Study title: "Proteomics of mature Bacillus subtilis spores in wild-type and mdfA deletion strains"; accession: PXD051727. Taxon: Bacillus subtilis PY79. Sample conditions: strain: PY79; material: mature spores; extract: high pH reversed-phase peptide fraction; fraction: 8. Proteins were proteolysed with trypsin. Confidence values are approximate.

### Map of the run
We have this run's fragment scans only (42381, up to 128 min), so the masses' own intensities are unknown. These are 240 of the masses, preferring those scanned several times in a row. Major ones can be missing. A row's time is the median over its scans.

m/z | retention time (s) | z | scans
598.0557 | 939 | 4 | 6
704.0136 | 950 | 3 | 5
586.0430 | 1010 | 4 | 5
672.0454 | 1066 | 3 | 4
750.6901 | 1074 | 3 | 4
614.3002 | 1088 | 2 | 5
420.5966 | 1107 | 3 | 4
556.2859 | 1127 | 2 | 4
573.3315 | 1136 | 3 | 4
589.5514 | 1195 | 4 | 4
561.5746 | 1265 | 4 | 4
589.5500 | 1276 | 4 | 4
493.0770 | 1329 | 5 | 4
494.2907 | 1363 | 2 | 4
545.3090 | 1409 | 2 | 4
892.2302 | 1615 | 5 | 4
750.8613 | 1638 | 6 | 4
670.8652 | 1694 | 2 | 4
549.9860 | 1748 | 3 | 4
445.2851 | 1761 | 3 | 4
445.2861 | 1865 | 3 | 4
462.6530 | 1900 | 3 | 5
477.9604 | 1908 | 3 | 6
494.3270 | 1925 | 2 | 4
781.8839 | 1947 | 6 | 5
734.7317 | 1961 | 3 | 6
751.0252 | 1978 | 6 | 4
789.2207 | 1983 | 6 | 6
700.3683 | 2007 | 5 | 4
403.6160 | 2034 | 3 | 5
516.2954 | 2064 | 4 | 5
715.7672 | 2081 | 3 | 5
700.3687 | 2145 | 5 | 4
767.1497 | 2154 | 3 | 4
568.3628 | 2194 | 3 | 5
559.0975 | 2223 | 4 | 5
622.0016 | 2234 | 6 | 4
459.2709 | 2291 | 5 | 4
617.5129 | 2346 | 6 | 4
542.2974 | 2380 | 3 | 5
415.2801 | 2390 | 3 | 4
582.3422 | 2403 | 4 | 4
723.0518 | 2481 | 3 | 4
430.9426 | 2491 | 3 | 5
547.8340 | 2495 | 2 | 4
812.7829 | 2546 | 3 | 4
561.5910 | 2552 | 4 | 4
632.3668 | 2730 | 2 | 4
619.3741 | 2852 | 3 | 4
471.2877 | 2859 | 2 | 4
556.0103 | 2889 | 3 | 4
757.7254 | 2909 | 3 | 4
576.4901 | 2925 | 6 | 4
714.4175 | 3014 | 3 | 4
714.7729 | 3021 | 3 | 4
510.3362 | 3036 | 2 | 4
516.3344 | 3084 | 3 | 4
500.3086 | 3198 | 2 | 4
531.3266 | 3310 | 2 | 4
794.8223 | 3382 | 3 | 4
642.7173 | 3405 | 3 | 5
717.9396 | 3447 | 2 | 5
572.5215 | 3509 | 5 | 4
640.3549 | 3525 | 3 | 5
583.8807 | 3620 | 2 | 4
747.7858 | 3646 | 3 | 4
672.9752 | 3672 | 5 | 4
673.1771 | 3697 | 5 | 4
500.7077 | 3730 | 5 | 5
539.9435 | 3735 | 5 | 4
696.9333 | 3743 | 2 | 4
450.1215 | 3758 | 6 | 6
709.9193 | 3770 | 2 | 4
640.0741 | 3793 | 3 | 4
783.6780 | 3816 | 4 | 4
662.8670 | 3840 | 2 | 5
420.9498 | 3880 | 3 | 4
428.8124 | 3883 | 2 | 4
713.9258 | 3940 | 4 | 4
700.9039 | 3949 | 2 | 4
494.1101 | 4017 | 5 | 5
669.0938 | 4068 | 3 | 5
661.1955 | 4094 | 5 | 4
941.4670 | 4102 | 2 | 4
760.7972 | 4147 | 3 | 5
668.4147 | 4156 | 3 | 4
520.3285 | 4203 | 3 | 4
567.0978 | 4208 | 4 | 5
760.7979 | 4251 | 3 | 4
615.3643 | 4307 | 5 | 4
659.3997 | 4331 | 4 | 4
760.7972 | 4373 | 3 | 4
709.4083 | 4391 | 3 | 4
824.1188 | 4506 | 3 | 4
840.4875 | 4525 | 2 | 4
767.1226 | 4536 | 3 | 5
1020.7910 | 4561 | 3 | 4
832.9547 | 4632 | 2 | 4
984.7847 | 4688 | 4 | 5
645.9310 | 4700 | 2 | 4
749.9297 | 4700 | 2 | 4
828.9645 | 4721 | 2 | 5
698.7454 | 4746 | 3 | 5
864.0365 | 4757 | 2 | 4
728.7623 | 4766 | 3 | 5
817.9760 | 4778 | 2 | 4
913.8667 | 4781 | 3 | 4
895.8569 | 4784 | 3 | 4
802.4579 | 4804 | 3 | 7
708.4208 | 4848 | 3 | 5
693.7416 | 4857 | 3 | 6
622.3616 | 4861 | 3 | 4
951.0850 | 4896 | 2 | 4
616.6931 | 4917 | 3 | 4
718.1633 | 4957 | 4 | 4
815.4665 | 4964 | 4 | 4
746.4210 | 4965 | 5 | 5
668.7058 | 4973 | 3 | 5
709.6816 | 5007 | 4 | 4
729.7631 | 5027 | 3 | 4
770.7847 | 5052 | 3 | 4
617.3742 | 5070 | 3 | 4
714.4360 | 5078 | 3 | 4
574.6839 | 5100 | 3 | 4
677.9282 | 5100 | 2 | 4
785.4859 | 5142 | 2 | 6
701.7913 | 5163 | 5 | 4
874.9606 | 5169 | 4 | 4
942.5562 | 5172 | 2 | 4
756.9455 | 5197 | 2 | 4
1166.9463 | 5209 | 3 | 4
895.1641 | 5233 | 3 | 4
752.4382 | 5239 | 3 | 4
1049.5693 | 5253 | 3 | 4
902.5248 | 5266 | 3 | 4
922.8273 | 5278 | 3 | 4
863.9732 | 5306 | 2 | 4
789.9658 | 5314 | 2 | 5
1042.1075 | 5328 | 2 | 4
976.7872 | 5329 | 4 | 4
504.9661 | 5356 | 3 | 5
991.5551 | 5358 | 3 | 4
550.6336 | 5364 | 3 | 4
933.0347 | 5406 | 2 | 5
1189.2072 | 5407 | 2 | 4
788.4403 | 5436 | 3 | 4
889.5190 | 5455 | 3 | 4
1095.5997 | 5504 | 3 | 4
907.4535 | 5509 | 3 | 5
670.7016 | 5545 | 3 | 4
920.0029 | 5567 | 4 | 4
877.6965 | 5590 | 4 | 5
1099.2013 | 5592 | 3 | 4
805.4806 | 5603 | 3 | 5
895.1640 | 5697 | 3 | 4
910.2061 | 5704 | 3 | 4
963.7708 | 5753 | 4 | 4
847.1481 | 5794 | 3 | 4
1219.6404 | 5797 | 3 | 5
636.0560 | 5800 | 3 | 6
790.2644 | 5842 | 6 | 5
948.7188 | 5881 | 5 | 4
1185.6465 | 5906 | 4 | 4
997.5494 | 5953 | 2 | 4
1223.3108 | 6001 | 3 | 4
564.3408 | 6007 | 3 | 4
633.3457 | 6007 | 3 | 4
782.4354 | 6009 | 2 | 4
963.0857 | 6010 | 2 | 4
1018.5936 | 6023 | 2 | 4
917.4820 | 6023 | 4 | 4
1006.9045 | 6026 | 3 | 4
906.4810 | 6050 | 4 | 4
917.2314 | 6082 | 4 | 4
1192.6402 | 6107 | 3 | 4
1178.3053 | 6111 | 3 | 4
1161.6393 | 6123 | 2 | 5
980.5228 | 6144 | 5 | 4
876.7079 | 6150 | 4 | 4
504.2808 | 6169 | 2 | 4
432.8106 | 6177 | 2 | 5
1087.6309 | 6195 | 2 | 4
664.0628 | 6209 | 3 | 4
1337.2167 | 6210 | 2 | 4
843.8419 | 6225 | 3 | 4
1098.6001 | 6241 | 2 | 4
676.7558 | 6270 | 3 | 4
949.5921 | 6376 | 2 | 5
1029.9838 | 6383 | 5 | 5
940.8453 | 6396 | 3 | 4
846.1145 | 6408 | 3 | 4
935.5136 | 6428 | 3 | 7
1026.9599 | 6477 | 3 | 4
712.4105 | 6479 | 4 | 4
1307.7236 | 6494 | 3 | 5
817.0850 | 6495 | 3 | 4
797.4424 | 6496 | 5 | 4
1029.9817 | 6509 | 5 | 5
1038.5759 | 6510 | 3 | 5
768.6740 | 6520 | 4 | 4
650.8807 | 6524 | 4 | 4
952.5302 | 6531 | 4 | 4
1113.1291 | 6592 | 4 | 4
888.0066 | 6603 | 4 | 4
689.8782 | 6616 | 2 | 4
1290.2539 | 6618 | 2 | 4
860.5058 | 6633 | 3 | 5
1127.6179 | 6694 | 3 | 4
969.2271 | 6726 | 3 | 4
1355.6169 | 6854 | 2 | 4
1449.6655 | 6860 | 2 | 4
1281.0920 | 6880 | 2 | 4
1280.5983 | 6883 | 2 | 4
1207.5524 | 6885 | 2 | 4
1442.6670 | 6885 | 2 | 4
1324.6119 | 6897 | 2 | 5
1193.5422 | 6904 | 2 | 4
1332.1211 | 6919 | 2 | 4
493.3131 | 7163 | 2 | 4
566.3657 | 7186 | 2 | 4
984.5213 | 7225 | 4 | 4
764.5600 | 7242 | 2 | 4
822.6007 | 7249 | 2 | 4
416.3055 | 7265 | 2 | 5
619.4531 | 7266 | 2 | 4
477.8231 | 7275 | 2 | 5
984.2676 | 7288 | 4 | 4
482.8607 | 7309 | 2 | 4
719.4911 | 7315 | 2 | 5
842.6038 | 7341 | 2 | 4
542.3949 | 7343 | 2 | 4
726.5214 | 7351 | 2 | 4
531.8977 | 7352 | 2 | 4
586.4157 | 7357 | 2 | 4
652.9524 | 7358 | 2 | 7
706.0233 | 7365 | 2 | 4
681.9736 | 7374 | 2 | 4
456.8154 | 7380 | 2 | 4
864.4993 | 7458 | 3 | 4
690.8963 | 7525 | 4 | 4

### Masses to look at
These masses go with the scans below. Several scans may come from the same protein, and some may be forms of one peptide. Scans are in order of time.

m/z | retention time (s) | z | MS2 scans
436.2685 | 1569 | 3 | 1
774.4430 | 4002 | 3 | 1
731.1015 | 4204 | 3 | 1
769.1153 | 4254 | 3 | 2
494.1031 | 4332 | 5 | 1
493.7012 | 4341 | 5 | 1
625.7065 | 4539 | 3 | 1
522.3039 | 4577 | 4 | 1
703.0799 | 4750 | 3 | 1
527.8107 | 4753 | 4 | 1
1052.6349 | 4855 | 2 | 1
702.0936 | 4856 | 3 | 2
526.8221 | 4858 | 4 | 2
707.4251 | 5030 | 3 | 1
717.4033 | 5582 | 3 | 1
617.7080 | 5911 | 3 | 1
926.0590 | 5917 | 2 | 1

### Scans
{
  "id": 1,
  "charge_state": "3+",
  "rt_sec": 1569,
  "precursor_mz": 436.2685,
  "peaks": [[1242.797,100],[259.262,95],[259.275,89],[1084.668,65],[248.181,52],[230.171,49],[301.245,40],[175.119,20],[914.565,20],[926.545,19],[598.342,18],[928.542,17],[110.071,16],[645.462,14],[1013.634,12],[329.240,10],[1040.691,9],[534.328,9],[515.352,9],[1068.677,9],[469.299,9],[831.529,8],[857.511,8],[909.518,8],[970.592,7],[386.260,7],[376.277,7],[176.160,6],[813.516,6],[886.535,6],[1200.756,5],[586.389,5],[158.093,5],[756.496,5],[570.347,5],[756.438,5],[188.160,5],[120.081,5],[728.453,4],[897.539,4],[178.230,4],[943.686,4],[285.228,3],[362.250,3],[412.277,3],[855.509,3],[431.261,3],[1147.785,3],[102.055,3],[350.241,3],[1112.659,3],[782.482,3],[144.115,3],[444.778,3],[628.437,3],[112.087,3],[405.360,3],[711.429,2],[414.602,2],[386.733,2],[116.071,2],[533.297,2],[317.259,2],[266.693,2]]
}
First choice: (tmt)-VM(ox)GELK(tmt)R 0.90
Source protein: Negative regulator of genetic competence ClpC/MecB (clpC, P37571)
Fragment matches:
E immonium	102.06
R-NH3 immonium	112.09
y(1)-NH3	158.09
y(1)	175.12
cleaved tag	230.17
y(2)++	266.69
a(1)	301.25
b(1)	329.24
b(2)-CH4SO	412.28
b(3)-CH4SO	469.30
y(2)-NH3	515.35
b(3)	533.30
b(4)-CH4SO	598.34
y(3)-NH3	628.44
y(3)	645.46
b(5)-CH4SO	711.43
y(4)-H2O	756.50
y(5)-H2O	813.52
y(5)	831.53
y(6)-CH4SO	914.57
b(6)-CH4SO	1068.68

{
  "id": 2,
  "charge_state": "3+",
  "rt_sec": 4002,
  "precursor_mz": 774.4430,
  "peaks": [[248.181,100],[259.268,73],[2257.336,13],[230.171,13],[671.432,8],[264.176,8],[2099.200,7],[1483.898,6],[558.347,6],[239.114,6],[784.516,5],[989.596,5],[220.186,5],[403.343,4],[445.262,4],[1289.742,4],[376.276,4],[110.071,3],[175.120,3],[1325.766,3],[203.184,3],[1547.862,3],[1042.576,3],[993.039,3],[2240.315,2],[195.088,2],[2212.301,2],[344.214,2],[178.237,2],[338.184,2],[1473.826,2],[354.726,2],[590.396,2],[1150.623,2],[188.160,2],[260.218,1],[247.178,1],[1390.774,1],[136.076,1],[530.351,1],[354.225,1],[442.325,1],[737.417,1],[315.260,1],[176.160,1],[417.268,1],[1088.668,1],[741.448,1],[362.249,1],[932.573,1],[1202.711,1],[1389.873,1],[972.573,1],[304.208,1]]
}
First choice: (tmt)-NTILIM(ox)TSNVGASELK(tmt)R 0.90
Source protein: Negative regulator of genetic competence ClpC/MecB (clpC, P37571)
Fragment matches:
y(1)	175.12
cleaved tag	230.17
b(1)	344.21
a(2)	417.27
b(2)	445.26
a(3)	530.35
b(3)	558.35
b(4)	671.43
b(5)	784.52
y(6)	932.57
y(7)-NH3	972.57
y(7)	989.60
y(8)	1088.67
y(9)	1202.71
y(10)	1289.74
b(11)-CH4SO	1325.77
y(12)-CH4SO	1473.83

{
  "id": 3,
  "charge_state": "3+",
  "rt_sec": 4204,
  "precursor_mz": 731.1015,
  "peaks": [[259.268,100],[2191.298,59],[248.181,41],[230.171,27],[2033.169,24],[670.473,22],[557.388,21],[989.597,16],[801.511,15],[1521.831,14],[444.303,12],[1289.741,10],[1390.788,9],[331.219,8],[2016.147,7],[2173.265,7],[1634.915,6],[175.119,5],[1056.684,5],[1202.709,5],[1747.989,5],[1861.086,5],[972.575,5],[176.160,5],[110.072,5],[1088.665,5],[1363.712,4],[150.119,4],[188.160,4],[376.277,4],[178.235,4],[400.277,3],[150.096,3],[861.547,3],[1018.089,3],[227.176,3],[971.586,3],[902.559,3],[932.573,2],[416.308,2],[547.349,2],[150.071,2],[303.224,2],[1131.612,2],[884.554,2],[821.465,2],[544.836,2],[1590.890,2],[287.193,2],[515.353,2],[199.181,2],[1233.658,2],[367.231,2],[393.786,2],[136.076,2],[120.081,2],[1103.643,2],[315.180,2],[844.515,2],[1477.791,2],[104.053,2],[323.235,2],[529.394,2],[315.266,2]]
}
Relative to scan 2, the neutral mass is about 130.02 Da lighter. The peaks in common include that scan's y(1), y(6), y(8) and y(10).
First choice: (tmt)-TILIMTSNVGASELK(tmt)R 0.99
Source protein: Negative regulator of genetic competence ClpC/MecB (clpC, P37571)
Fragment matches:
M immonium	104.05
y(1)	175.12
cleaved tag	230.17
a(1)	303.22
y(3)++	323.24
b(1)	331.22
a(2)	416.31
b(2)	444.30
y(2)-NH3	515.35
a(3)	529.39
y(8)++	544.84
b(3)	557.39
b(4)	670.47
b(5)	801.51
y(5)-NH3	844.52
b(6)-H2O	884.55
b(6)	902.56
y(6)	932.57
b(7)-H2O	971.59
y(7)-NH3	972.58
b(7)	989.60
y(8)	1088.67
b(8)	1103.64
b(9)	1202.71
y(10)	1289.74
y(11)	1390.79
y(12)	1521.83
y(13)	1634.92
y(14)	1747.99
y(15)	1861.09
prec	2191.30

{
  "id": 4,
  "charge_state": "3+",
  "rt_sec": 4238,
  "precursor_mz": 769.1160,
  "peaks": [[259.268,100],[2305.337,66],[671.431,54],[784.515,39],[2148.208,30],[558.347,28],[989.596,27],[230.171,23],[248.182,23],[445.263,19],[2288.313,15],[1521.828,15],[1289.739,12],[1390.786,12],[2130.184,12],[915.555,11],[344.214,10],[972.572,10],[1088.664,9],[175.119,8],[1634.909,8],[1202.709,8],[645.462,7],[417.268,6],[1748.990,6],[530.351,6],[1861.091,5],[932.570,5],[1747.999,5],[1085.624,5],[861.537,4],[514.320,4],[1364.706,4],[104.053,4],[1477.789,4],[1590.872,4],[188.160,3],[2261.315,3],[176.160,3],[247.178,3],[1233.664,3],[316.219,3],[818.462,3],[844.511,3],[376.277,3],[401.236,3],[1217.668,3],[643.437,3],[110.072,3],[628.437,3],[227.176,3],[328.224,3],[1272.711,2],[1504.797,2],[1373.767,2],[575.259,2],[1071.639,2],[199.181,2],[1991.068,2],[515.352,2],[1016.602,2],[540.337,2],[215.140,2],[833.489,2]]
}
Compared with scan 2, this peptide measures about 15.98 Da lighter. Recurring here: scan 2's b(4), b(5), y(1), y(6), y(7), y(8), y(9) and y(10).
First choice: (tmt)-NTILIMTSNVGASELK(tmt)R 0.99
Source protein: Negative regulator of genetic competence ClpC/MecB (clpC, P37571)
Fragment matches:
M immonium	104.05
y(1)	175.12
internal IL-CO	199.18
internal TI	215.14
internal IL	227.18
cleaved tag	230.17
a(1)	316.22
internal TIL	328.22
b(1)	344.21
a(2)	417.27
b(2)	445.26
y(2)-NH3	515.35
a(3)	530.35
b(3)-H2O	540.34
b(3)	558.35
y(3)-NH3	628.44
a(4)	643.44
y(3)	645.46
b(4)	671.43
b(5)	784.52
y(5)-NH3	844.51
y(5)	861.54
b(6)	915.56
y(6)	932.57
y(7)-NH3	972.57
y(7)	989.60
b(7)	1016.60
y(8)-NH3	1071.64
b(8)-H2O	1085.62
y(8)	1088.66
y(9)	1202.71
b(9)	1217.67
y(10)-NH3	1272.71
y(10)	1289.74
b(11)	1373.77
y(11)	1390.79
y(12)-NH3	1504.80
y(12)	1521.83
y(13)	1634.91
y(14)	1748.00
y(14) 13C	1748.99
y(15)	1861.09
prec	2305.34

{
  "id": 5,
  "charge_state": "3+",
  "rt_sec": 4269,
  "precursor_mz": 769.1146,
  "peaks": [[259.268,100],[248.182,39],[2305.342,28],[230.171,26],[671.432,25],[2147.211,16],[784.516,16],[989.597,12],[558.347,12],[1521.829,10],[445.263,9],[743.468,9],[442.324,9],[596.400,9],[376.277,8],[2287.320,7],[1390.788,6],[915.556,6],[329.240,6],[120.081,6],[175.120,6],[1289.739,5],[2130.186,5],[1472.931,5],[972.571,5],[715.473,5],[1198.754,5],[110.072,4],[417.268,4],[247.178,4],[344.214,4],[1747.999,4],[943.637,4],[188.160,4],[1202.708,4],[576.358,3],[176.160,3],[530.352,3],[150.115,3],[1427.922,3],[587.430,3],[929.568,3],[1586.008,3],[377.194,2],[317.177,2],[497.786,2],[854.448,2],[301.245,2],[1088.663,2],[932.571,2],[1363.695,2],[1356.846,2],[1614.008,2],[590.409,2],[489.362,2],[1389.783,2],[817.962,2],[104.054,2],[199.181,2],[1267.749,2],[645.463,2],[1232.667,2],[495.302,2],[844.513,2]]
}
Same precursor as scan 4. Shared peaks include scan 4's y(6), y(7), y(8), y(9), y(10), y(11), y(12) and y(14).
First choice: (tmt)-NTILIMTSNVGASELK(tmt)R 0.99
Source protein: Negative regulator of genetic competence ClpC/MecB (clpC, P37571)
Fragment matches:
M immonium	104.05
y(1)	175.12
cleaved tag	230.17
b(1)	344.21
a(2)	417.27
b(2)	445.26
y(7)++	495.30
a(3)	530.35
b(3)	558.35
y(3)	645.46
b(4)	671.43
b(5)	784.52
y(13)++	817.96
y(5)-NH3	844.51
b(6)	915.56
y(6)	932.57
y(7)-NH3	972.57
y(7)	989.60
y(8)	1088.66
y(9)	1202.71
y(10)	1289.74
y(11)	1390.79
y(12)	1521.83
y(14)	1748.00
prec	2305.34

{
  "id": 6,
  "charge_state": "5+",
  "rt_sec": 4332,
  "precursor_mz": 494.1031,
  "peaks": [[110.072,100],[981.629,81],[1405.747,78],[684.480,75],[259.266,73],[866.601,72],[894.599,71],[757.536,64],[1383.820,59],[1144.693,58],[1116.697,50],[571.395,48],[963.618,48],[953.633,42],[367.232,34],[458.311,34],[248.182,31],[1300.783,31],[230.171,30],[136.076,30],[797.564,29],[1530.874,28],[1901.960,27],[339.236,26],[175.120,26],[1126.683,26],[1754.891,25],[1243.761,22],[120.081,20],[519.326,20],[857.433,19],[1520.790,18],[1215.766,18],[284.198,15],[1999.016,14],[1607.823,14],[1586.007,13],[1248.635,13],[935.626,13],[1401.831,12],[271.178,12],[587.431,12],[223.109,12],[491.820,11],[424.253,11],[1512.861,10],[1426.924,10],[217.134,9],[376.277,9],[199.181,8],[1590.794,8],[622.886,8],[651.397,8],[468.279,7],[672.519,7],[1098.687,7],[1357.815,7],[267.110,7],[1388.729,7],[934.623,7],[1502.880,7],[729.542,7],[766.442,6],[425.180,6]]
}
First choice: (tmt)-K(tmt)LGHSYVGTEHILLGLIR selected as M+2 0.99
Source protein: Negative regulator of genetic competence ClpC/MecB (clpC, P37571)
Fragment matches:
H immonium	110.07
Y immonium	136.08
y(1)	175.12
cleaved tag	230.17
internal EH	267.11
y(2)-NH3	271.18
internal LLG	284.20
internal GTEH	425.18
y(4)	458.31
y(5)	571.40
b(1)	587.43
a(2)	672.52
y(6)	684.48
a(3)	729.54
b(3)	757.54
y(7)	797.56
a(4)	866.60
b(4)	894.60
y(8)	934.62
y(8) 13C	935.63
a(5)	953.63
b(5)-H2O	963.62
b(5)	981.63
a(6)	1116.70
b(6)-H2O	1126.68
b(6)	1144.69
a(7)	1215.77
b(7)	1243.76
b(8)	1300.78
b(9)-H2O	1383.82
b(9)	1401.83
a(10)	1502.88
b(10)-H2O	1512.86
b(10)	1530.87

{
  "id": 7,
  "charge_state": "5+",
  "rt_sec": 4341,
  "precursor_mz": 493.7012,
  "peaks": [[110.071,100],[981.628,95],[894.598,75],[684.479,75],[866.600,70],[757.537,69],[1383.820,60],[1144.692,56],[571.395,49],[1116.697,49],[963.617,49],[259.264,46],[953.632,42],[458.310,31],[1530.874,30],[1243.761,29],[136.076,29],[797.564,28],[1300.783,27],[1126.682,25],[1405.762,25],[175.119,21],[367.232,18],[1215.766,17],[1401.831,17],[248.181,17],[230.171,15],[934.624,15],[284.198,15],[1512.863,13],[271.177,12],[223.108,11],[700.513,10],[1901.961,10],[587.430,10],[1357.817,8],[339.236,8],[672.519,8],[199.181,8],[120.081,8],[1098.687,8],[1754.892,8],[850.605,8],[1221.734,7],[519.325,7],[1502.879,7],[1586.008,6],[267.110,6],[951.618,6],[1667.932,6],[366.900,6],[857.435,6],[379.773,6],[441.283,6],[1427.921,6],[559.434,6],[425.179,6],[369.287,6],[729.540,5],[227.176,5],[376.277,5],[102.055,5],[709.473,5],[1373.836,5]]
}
First choice: (tmt)-K(tmt)LGHSYVGTEHILLGLIR 0.99
Source protein: Negative regulator of genetic competence ClpC/MecB (clpC, P37571)
Fragment matches:
E immonium	102.06
H immonium	110.07
Y immonium	136.08
y(1)	175.12
internal IL-CO	199.18
internal IL	227.18
cleaved tag	230.17
internal EH	267.11
y(2)-NH3	271.18
internal LLG	284.20
internal GTEH	425.18
y(4)-NH3	441.28
y(4)	458.31
a(1)	559.43
y(5)	571.40
b(1)	587.43
a(2)	672.52
y(6)	684.48
b(2)	700.51
a(3)	729.54
b(3)	757.54
y(7)	797.56
a(4)	866.60
b(4)	894.60
y(8)	934.62
a(5)	953.63
b(5)-H2O	963.62
b(5)	981.63
a(6)	1116.70
b(6)-H2O	1126.68
b(6)	1144.69
a(7)	1215.77
y(11)	1221.73
b(7)	1243.76
b(8)	1300.78
a(9)	1373.84
b(9)-H2O	1383.82
b(9)	1401.83
a(10)	1502.88
b(10)-H2O	1512.86
b(10)	1530.87
b(11)	1667.93

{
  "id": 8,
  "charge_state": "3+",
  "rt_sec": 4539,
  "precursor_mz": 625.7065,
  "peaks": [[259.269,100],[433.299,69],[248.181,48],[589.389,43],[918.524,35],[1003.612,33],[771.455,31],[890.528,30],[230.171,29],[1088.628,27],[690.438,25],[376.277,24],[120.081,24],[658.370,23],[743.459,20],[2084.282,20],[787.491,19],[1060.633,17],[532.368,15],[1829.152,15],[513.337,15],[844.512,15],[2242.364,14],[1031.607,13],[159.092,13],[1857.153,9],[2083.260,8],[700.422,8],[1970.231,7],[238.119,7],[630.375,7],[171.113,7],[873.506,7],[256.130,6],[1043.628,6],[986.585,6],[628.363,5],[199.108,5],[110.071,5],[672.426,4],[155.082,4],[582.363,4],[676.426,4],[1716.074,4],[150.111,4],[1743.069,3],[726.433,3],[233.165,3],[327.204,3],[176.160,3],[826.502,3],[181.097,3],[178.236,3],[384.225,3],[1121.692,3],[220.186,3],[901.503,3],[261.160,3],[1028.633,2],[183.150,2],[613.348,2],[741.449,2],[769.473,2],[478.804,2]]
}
First choice: RPIGSFIFLGPTGVGK(tmt) 0.99
Source protein: Negative regulator of genetic competence ClpC/MecB (clpC, P37571)
Fragment matches:
F immonium	120.08
internal GP	155.08
internal IG	171.11
internal PT-H2O	181.10
internal PT	199.11
cleaved tag	230.17
internal FI-CO	233.17
internal GPT-H2O	238.12
internal GPT	256.13
internal FI	261.16
y(1)	376.28
y(2)	433.30
y(3)	532.37
y(4)	589.39
a(6)	630.38
b(6)	658.37
y(5)-H2O	672.43
y(5)	690.44
y(12)++	726.43
a(7)	743.46
y(6)-H2O	769.47
b(7)	771.46
y(6)	787.49
y(7)-H2O	826.50
y(7)	844.51
a(8)	890.53
b(8)-NH3	901.50
b(8)	918.52
a(9)	1003.61
b(9)	1031.61
a(10)	1060.63
b(10)	1088.63

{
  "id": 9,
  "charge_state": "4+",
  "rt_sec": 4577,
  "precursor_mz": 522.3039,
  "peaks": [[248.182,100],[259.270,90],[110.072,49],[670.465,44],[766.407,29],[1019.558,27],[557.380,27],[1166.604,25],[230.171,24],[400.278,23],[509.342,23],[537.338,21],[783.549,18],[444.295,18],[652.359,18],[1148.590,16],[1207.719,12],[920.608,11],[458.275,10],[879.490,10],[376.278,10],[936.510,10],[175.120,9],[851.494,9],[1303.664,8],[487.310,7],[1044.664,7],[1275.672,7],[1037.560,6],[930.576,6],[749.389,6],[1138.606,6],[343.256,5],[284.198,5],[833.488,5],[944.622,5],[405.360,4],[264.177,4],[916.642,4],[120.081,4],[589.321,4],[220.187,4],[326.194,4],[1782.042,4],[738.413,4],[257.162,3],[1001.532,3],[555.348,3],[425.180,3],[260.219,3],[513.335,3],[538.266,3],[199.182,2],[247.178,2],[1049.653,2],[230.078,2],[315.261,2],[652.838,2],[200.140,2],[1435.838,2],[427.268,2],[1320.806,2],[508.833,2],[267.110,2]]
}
First choice: (tmt)-LGHNN(deam)IGTEHILLGLVR 0.75 or (tmt)-LGHN(deam)NIGTEHILLGLVR 0.25
Source protein: Negative regulator of genetic competence ClpC/MecB (clpC, P37571)
Fragment matches under the best match:
H immonium	110.07
y(1)	175.12
internal NN(deam)	230.08
cleaved tag	230.17
y(2)-NH3	257.16
internal EH	267.11
internal LLG	284.20
a(1)	315.26
b(4)++	326.19
b(1)	343.26
b(2)	400.28
internal GTEH	425.18
y(4)-NH3	427.27
y(4)	444.30
a(3)	509.34
b(3)	537.34
y(5)	557.38
y(6)	670.47
a(5)	738.41
b(5)	766.41
y(7)	783.55
a(6)	851.49
b(6)	879.49
y(8)	920.61
b(7)	936.51
b(8)-H2O	1019.56
b(8)	1037.56
y(9)	1049.65
a(9)	1138.61
b(9)-H2O	1148.59
b(9)	1166.60
y(11)	1207.72
a(10)	1275.67
b(10)	1303.66
y(12)	1320.81
y(13)	1435.84

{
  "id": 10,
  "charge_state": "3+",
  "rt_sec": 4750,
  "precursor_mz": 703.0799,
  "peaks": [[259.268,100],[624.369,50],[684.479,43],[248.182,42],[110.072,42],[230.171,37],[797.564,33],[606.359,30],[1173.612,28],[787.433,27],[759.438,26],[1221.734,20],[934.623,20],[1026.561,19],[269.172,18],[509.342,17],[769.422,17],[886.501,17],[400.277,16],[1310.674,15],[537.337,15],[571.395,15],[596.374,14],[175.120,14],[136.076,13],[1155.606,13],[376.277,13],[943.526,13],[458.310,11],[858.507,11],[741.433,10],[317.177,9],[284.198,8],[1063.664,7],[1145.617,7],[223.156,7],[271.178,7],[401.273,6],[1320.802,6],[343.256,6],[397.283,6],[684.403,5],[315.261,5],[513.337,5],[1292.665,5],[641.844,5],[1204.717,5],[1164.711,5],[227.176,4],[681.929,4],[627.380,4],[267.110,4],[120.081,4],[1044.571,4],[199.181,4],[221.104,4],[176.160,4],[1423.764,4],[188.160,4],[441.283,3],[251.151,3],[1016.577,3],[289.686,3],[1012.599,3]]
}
Against scan 7, this peptide measures about 357.25 Da lighter. Recurring here: scan 7's y(1), y(4), y(5), y(6), y(7), y(8) and y(11). Moved by the same mass: scan 7's b(2) to 343.26 (b(1) here), b(3) to 400.28 (b(2) here), b(4) to 537.34 (b(3) here), b(5) to 624.37 (b(4) here), b(6) to 787.43 (b(5) here).
First choice: (tmt)-LGHSYVGTEHILLGLIR 0.99
Source protein: Negative regulator of genetic competence ClpC/MecB (clpC, P37571)
Fragment matches:
H immonium	110.07
Y immonium	136.08
y(1)	175.12
internal IL-CO	199.18
internal HI-CO	223.16
internal IL	227.18
cleaved tag	230.17
internal HI	251.15
internal EH	267.11
b(3)++	269.17
y(2)-NH3	271.18
internal LLG	284.20
a(1)	315.26
b(1)	343.26
internal ILLG	397.28
b(2)	400.28
y(4)-NH3	441.28
y(4)	458.31
a(3)	509.34
b(3)	537.34
y(5)	571.40
a(4)	596.37
b(4)-H2O	606.36
b(4)	624.37
y(6)	684.48
a(5)	759.44
b(5)-H2O	769.42
b(5)	787.43
y(7)	797.56
a(6)	858.51
b(6)	886.50
y(8)	934.62
b(7)	943.53
a(8)	1016.58
b(8)-H2O	1026.56
b(8)	1044.57
y(9)	1063.66
a(9)	1145.62
b(9)-H2O	1155.61
y(10)	1164.71
b(9)	1173.61
y(11)-NH3	1204.72
y(11)	1221.73
b(10)-H2O	1292.67
b(10)	1310.67
y(12)	1320.80
b(11)	1423.76

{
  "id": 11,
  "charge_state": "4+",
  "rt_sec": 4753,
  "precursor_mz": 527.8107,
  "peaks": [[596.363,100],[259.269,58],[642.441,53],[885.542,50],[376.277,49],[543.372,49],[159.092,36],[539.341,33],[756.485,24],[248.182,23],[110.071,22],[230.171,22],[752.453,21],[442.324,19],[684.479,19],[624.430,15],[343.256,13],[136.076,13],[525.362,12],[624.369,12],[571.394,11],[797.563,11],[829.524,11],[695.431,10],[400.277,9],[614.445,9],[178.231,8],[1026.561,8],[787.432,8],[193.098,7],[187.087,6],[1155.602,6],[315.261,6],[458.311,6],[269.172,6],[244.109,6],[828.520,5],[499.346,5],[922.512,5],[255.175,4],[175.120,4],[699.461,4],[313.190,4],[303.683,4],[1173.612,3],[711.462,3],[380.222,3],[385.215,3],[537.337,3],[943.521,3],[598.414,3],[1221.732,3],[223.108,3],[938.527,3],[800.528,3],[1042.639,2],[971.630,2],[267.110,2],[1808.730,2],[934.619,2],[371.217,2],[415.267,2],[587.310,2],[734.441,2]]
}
First choice: (tmt)-LGHSYVGTEHILLGLIR selected as M+1 0.99
Source protein: Negative regulator of genetic competence ClpC/MecB (clpC, P37571)
Fragment matches:
H immonium	110.07
Y immonium	136.08
y(1)	175.12
cleaved tag	230.17
b(3)++	269.17
b(4)-H2O++	303.68
a(1)	315.26
b(1)	343.26
b(5)-H2O++	385.22
b(2)	400.28
y(4)	458.31
b(3)	537.34
y(5)	571.39
b(9)++	587.31
b(4)	624.37
y(6)	684.48
b(5)	787.43
y(7)	797.56
y(8)	934.62
b(7)	943.52
b(8)-H2O	1026.56
b(9)-H2O	1155.60
b(9)	1173.61
y(11)	1221.73

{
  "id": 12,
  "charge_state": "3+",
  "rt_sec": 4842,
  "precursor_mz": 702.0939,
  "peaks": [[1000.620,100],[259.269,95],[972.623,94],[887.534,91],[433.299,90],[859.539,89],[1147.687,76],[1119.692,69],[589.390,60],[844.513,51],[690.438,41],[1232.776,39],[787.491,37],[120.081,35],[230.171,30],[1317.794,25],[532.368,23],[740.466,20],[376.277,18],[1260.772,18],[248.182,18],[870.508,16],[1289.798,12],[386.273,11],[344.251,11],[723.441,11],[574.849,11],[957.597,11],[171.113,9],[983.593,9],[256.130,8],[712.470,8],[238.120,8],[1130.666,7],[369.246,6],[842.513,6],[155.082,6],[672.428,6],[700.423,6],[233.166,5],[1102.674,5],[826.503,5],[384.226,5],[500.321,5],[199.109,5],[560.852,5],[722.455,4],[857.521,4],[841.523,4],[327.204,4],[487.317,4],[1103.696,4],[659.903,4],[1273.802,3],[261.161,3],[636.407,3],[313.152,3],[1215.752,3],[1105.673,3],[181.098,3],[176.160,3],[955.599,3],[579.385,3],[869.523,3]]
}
Against scan 8, this peptide measures about 229.16 Da heavier. The peaks in common include that scan's y(1), y(2), y(3), y(4), y(5), y(6) and y(7). Shifted by that mass: that scan's b(6) to 887.53, b(7) to 1000.62, b(8) to 1147.69, b(9) to 1260.77, b(10) to 1317.79.
First choice: (tmt)-RPIGSFIFLGPTGVGK(tmt) 0.99
Source protein: Negative regulator of genetic competence ClpC/MecB (clpC, P37571)
Fragment matches:
F immonium	120.08
internal GP	155.08
internal IG	171.11
internal PT-H2O	181.10
internal PT	199.11
cleaved tag	230.17
internal FI-CO	233.17
internal GPT-H2O	238.12
internal GPT	256.13
internal FI	261.16
internal GPTG	313.15
y(1)	376.28
b(1)	386.27
y(2)	433.30
y(3)	532.37
b(3)-NH3	579.39
y(4)	589.39
b(4)-NH3	636.41
y(5)-H2O	672.43
y(5)	690.44
a(5)	712.47
b(5)-H2O	722.46
b(5)-NH3	723.44
b(5)	740.47
y(6)	787.49
y(7)-H2O	826.50
y(7)	844.51
a(6)	859.54
b(6)-H2O	869.52
b(6)-NH3	870.51
b(6)	887.53
y(8)	957.60
a(7)	972.62
b(7)-NH3	983.59
b(7)	1000.62
a(8)	1119.69
b(8)-NH3	1130.67
b(8)	1147.69
a(9)	1232.78
b(9)	1260.77
a(10)	1289.80
b(10)	1317.79

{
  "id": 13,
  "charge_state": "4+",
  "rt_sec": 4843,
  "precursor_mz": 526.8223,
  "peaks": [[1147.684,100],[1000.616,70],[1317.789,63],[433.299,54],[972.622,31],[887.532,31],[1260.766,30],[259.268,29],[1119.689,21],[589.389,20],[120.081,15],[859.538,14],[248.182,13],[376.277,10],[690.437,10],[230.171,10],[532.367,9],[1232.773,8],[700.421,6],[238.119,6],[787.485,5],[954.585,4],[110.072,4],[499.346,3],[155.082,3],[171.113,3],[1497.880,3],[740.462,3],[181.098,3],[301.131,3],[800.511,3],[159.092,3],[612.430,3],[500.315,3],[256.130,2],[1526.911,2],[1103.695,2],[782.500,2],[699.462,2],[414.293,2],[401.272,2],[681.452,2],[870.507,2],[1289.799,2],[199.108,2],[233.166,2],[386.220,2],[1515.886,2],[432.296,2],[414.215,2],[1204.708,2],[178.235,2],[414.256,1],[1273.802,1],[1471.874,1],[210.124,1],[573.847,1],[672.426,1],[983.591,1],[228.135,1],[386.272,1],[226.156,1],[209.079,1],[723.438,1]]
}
Same neutral mass as scan 12, in a different charge state and at about the same time. Shared peaks include that scan's b(9), b(10), y(1), y(2), y(3), y(4), y(5) and y(6).
First choice: (tmt)-RPIGSFIFLGPTGVGK(tmt) 0.99
Source protein: Negative regulator of genetic competence ClpC/MecB (clpC, P37571)
Fragment matches:
F immonium	120.08
internal GP	155.08
internal IG	171.11
internal PT-H2O	181.10
internal PT	199.11
cleaved tag	230.17
internal GPT-H2O	238.12
internal GPT	256.13
y(1)	376.28
b(1)	386.27
y(2)	433.30
y(3)	532.37
y(4)	589.39
y(5)-H2O	672.43
y(5)	690.44
b(5)-NH3	723.44
b(5)	740.46
y(6)	787.49
a(6)	859.54
b(6)-NH3	870.51
b(6)	887.53
a(7)	972.62
b(7)-NH3	983.59
b(7)	1000.62
a(8)	1119.69
b(8)	1147.68
a(9)	1232.77
b(9)	1260.77
a(10)	1289.80
b(10)	1317.79
b(12)-H2O	1497.88
b(12)	1515.89

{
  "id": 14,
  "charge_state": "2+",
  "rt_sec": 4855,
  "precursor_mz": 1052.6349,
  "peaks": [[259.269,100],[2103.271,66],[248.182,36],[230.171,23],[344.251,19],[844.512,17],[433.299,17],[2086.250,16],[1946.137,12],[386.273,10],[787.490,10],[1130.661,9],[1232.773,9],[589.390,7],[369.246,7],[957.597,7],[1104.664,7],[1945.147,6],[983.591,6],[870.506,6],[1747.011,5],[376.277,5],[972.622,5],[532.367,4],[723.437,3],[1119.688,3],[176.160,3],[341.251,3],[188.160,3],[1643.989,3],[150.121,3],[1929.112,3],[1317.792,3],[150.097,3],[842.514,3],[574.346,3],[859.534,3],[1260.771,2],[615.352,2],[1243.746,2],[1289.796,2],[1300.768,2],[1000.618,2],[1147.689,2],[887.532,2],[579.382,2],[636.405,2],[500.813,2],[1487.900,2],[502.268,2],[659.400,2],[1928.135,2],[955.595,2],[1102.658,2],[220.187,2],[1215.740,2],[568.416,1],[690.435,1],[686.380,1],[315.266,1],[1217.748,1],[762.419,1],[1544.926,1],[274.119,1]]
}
Same neutral mass as scan 12, in a different charge state and at about the same time. Shared peaks include that scan's y(1), y(2), y(3), y(4), y(5), y(6), y(7) and y(8).
First choice: (tmt)-RPIGSFIFLGPTGVGK(tmt) 0.99
Source protein: Negative regulator of genetic competence ClpC/MecB (clpC, P37571)
Fragment matches:
cleaved tag	230.17
y(1)	376.28
b(1)	386.27
y(2)	433.30
internal PIGSF	502.27
y(3)	532.37
a(3)	568.42
b(8)++	574.35
b(3)-NH3	579.38
y(4)	589.39
internal PIGSFI	615.35
b(4)-NH3	636.41
b(10)++	659.40
y(5)	690.44
b(5)-NH3	723.44
y(6)	787.49
y(7)	844.51
a(6)	859.53
b(6)-NH3	870.51
b(6)	887.53
y(8)	957.60
a(7)	972.62
b(7)-NH3	983.59
b(7)	1000.62
y(9)	1104.66
a(8)	1119.69
b(8)-NH3	1130.66
b(8)	1147.69
y(10)	1217.75
a(9)	1232.77
b(9)-NH3	1243.75
b(9)	1260.77
a(10)	1289.80
b(10)-NH3	1300.77
b(10)	1317.79

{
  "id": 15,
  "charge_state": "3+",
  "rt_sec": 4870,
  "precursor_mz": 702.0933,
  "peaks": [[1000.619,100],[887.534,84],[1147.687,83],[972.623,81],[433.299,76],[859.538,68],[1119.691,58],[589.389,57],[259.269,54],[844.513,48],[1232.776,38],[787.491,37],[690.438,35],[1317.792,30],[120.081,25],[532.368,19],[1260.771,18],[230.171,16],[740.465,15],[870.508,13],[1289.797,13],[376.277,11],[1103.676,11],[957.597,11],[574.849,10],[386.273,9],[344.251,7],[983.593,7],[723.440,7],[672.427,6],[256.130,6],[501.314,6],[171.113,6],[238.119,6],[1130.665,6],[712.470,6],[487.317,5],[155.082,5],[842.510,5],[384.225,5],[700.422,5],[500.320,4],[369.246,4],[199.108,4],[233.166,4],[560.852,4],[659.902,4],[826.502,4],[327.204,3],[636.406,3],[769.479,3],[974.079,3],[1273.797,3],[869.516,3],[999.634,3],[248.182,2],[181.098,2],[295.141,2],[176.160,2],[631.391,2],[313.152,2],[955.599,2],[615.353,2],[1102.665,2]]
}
The same precursor as scan 12 and at about the same time. Recurring here: scan 12's y(1), y(2), y(3), y(4), y(5), y(6), y(7) and y(8).
First choice: (tmt)-RPIGSFIFLGPTGVGK(tmt) 0.99
Source protein: Negative regulator of genetic competence ClpC/MecB (clpC, P37571)
Fragment matches:
F immonium	120.08
internal GP	155.08
internal IG	171.11
internal PT-H2O	181.10
internal PT	199.11
cleaved tag	230.17
internal GPT-H2O	238.12
internal GPT	256.13
internal GPTG	313.15
y(1)	376.28
b(1)	386.27
y(2)	433.30
y(3)	532.37
y(4)	589.39
internal PIGSFI	615.35
b(4)-NH3	636.41
y(5)-H2O	672.43
y(5)	690.44
a(5)	712.47
b(5)-NH3	723.44
b(5)	740.47
y(6)-H2O	769.48
y(6)	787.49
y(7)-H2O	826.50
y(7)	844.51
a(6)	859.54
b(6)-H2O	869.52
b(6)-NH3	870.51
b(6)	887.53
y(8)	957.60
a(7)	972.62
b(7)-NH3	983.59
b(7)	1000.62
a(8)	1119.69
b(8)-NH3	1130.67
b(8)	1147.69
a(9)	1232.78
b(9)	1260.77
a(10)	1289.80
b(10)	1317.79

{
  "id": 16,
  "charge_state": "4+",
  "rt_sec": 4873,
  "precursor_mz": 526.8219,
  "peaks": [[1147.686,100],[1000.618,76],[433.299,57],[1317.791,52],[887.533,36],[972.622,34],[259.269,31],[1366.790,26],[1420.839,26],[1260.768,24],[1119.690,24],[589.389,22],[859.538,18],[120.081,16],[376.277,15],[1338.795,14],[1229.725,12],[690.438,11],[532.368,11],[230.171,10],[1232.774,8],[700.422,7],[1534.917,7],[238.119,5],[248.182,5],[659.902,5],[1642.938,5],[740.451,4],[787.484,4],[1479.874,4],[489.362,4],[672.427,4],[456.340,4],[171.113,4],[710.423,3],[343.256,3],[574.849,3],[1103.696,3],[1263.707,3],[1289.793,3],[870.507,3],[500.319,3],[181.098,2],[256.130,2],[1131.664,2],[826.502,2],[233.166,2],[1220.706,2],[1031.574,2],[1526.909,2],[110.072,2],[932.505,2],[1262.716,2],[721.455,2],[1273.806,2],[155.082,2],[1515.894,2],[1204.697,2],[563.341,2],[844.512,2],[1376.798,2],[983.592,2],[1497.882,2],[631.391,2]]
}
The same neutral mass as scan 15, at another charge and at about the same time. The peaks in common include scan 15's b(10), y(1), y(2), y(3), y(4), y(5), y(6) and y(7).
First choice: (tmt)-RPIGSFIFLGPTGVGK(tmt) 0.99
Source protein: Negative regulator of genetic competence ClpC/MecB (clpC, P37571)
Fragment matches:
F immonium	120.08
internal GP	155.08
internal IG	171.11
cleaved tag	230.17
internal GPT-H2O	238.12
internal GPT	256.13
y(1)	376.28
y(2)	433.30
y(3)	532.37
y(4)	589.39
y(5)-H2O	672.43
y(5)	690.44
y(6)	787.48
y(7)-H2O	826.50
y(7)	844.51
a(6)	859.54
b(6)-NH3	870.51
b(6)	887.53
a(7)	972.62
b(7)-NH3	983.59
b(7)	1000.62
a(8)	1119.69
b(8)	1147.69
a(9)	1232.77
b(9)	1260.77
a(10)	1289.79
b(10)	1317.79
b(12)-H2O	1497.88
b(12)	1515.89

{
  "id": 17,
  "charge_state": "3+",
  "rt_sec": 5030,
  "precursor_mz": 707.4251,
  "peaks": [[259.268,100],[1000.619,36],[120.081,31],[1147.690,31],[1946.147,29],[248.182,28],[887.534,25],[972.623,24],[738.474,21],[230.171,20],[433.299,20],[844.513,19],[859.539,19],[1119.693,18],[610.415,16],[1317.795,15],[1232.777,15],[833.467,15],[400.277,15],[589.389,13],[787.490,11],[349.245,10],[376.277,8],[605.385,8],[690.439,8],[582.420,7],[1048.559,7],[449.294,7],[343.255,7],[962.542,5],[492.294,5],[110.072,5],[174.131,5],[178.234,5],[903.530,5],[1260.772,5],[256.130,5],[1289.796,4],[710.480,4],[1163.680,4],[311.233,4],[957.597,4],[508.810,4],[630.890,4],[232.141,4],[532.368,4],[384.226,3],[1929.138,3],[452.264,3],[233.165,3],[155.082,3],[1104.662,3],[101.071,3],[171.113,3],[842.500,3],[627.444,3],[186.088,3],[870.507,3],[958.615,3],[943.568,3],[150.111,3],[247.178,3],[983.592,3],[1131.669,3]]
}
First choice: (tmt)-RP(ox)IGSFIFLGPTGVGK(tmt) 0.30 or (tmt)-RPIGSFIFLGP(ox)TGVGK(tmt) 0.30 or something unlisted 0.40
Source protein: Negative regulator of genetic competence ClpC/MecB (clpC, P37571), if the peptide is right
Fragment matches under the best match:
F immonium	120.08
cleaved tag	230.17
y(1)	376.28
y(2)	433.30
b(6)++	452.26
b(7)++	508.81
y(3)	532.37
y(4)	589.39
y(5)	690.44
y(6)	787.49
y(7)	844.51
b(6)	903.53
y(8)	957.60
y(9)	1104.66
b(8)	1163.68

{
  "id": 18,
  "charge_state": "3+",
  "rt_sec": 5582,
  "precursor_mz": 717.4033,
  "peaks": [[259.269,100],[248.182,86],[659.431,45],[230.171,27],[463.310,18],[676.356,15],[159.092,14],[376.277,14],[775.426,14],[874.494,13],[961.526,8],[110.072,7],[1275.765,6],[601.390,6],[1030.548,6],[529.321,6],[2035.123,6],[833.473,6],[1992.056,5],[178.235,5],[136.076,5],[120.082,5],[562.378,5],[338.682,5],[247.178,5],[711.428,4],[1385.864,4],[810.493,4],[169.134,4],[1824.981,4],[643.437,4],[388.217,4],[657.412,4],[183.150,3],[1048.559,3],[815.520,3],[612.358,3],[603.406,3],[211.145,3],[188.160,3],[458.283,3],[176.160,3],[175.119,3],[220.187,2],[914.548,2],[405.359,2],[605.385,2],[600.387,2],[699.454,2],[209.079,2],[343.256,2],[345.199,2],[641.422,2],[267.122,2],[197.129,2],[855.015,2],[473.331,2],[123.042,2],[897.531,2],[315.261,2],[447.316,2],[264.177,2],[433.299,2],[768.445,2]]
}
First choice: (tmt)-DIAM(ox)VVSSWTGVPVSK(tmt) 0.99
Source protein: Negative regulator of genetic competence ClpC/MecB (clpC, P37571)
Fragment matches:
W immonium	159.09
cleaved tag	230.17
b(1)	345.20
y(1)	376.28
b(2)	458.28
y(2)	463.31
b(3)	529.32
y(3)	562.38
b(4)-CH4SO	612.36
y(4)-H2O	641.42
y(4)	659.43
b(4)	676.36
b(5)-CH4SO	711.43
b(5)	775.43
b(6)-CH4SO	810.49
y(6)	815.52
b(6)	874.49
b(7)-CH4SO	897.53
b(7)	961.53
b(8)-H2O	1030.55
b(8)	1048.56

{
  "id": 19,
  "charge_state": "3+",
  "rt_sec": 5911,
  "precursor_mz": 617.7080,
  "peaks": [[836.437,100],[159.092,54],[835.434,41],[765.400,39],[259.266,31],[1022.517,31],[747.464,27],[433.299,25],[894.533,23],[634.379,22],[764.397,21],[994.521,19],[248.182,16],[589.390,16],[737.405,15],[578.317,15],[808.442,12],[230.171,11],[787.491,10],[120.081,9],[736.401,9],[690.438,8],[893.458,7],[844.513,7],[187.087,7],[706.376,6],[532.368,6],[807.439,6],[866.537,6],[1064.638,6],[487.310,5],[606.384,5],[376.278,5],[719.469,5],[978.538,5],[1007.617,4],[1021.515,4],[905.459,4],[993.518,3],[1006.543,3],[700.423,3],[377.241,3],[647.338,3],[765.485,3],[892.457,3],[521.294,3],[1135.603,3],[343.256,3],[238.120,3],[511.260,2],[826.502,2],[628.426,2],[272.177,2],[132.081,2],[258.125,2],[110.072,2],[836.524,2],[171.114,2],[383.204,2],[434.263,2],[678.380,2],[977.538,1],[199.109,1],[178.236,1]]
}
Relative to scan 8, this peptide measures about 24.00 Da lighter. The peaks in common include that scan's y(1), y(2), y(3), y(4), y(5), y(6) and y(7). Shifted by that mass: that scan's b(6) to 634.38 (b(4) here), b(7) to 747.46 (b(5) here), b(8) to 894.53 (b(6) here), b(9) to 1007.62 (b(7) here), b(10) to 1064.64 (b(8) here).
First choice: (tmt)-IGSFIFLGPTGVGK(tmt) 0.99
Source protein: Negative regulator of genetic competence ClpC/MecB (clpC, P37571)
Fragment matches:
F immonium	120.08
cleaved tag	230.17
b(1)	343.26
y(1)	376.28
y(2)	433.30
b(3)	487.31
y(3)	532.37
y(4)	589.39
a(4)	606.38
b(4)	634.38
y(5)	690.44
a(5)	719.47
b(5)	747.46
y(6)	787.49
y(7)-H2O	826.50
y(7)	844.51
a(6)	866.54
b(6)	894.53
b(7)	1007.62
b(8)	1064.64

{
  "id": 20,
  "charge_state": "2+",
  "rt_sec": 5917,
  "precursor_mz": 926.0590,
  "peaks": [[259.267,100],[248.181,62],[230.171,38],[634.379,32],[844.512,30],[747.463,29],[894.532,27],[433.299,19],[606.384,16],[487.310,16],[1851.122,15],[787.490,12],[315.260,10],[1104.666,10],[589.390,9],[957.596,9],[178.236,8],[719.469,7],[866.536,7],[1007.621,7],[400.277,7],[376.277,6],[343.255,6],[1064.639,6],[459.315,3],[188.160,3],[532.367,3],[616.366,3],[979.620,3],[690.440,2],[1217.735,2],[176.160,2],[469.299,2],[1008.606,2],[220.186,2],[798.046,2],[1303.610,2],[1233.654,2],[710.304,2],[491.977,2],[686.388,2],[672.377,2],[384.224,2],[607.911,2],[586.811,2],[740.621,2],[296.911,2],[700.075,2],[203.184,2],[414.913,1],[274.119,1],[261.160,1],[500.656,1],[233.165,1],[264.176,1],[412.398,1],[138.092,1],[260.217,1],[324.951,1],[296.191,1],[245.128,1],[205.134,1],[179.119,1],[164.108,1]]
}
Same neutral mass as scan 19, at another charge and at about the same time. Recurring here: that scan's b(8), y(1), y(2), y(3), y(4), y(5), y(6) and y(7).
First choice: (tmt)-IGSFIFLGPTGVGK(tmt) 0.99
Source protein: Negative regulator of genetic competence ClpC/MecB (clpC, P37571)
Fragment matches:
cleaved tag	230.17
internal FI-CO	233.17
internal FI	261.16
a(1)	315.26
b(1)	343.26
y(1)	376.28
b(2)	400.28
y(2)	433.30
a(3)	459.32
b(3)-H2O	469.30
b(3)	487.31
y(3)	532.37
y(4)	589.39
a(4)	606.38
b(4)-H2O	616.37
b(4)	634.38
y(5)	690.44
a(5)	719.47
b(5)	747.46
y(6)	787.49
y(7)	844.51
a(6)	866.54
b(6)	894.53
y(8)	957.60
a(7)	979.62
b(7)	1007.62
b(8)	1064.64
y(9)	1104.67
prec	1851.12

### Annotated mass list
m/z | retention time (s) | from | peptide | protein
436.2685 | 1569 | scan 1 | (tmt)-VM(ox)GELK(tmt)R | clpC
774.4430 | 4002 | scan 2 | (tmt)-NTILIM(ox)TSNVGASELK(tmt)R | clpC
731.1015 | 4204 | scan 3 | (tmt)-TILIMTSNVGASELK(tmt)R | clpC
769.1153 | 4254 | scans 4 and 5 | (tmt)-NTILIMTSNVGASELK(tmt)R | clpC
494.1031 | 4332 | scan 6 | (tmt)-K(tmt)LGHSYVGTEHILLGLIR selected as M+2 | clpC
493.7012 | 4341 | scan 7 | (tmt)-K(tmt)LGHSYVGTEHILLGLIR | clpC
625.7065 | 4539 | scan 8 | RPIGSFIFLGPTGVGK(tmt) | clpC
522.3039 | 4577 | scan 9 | (tmt)-LGHNN(deam)IGTEHILLGLVR (site uncertain) | clpC
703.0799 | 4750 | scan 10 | (tmt)-LGHSYVGTEHILLGLIR | clpC
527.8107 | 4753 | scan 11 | (tmt)-LGHSYVGTEHILLGLIR selected as M+1 | clpC
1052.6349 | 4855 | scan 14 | (tmt)-RPIGSFIFLGPTGVGK(tmt) | clpC
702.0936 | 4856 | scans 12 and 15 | (tmt)-RPIGSFIFLGPTGVGK(tmt) | clpC
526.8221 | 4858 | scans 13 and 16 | (tmt)-RPIGSFIFLGPTGVGK(tmt) | clpC
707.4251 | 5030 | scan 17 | (tmt)-RP(ox)IGSFIFLGPTGVGK(tmt) (only a guess) | clpC, if the peptide is right
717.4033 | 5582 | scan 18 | (tmt)-DIAM(ox)VVSSWTGVPVSK(tmt) | clpC
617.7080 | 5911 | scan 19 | (tmt)-IGSFIFLGPTGVGK(tmt) | clpC
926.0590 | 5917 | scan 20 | (tmt)-IGSFIFLGPTGVGK(tmt) | clpC

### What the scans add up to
- Scans 1, 2, 3, 4, 5, 6, 7, 8, 9, 10, 11, 12, 13, 14, 15, 16, 18, 19 and 20: 9 peptides of Negative regulator of genetic competence ClpC/MecB (clpC, P37571). These scans cover residues 24-40, 97-114, 475-490, 536-551, 651-667 and 689-695 of its 810 residues. Scan 17 may belong here too.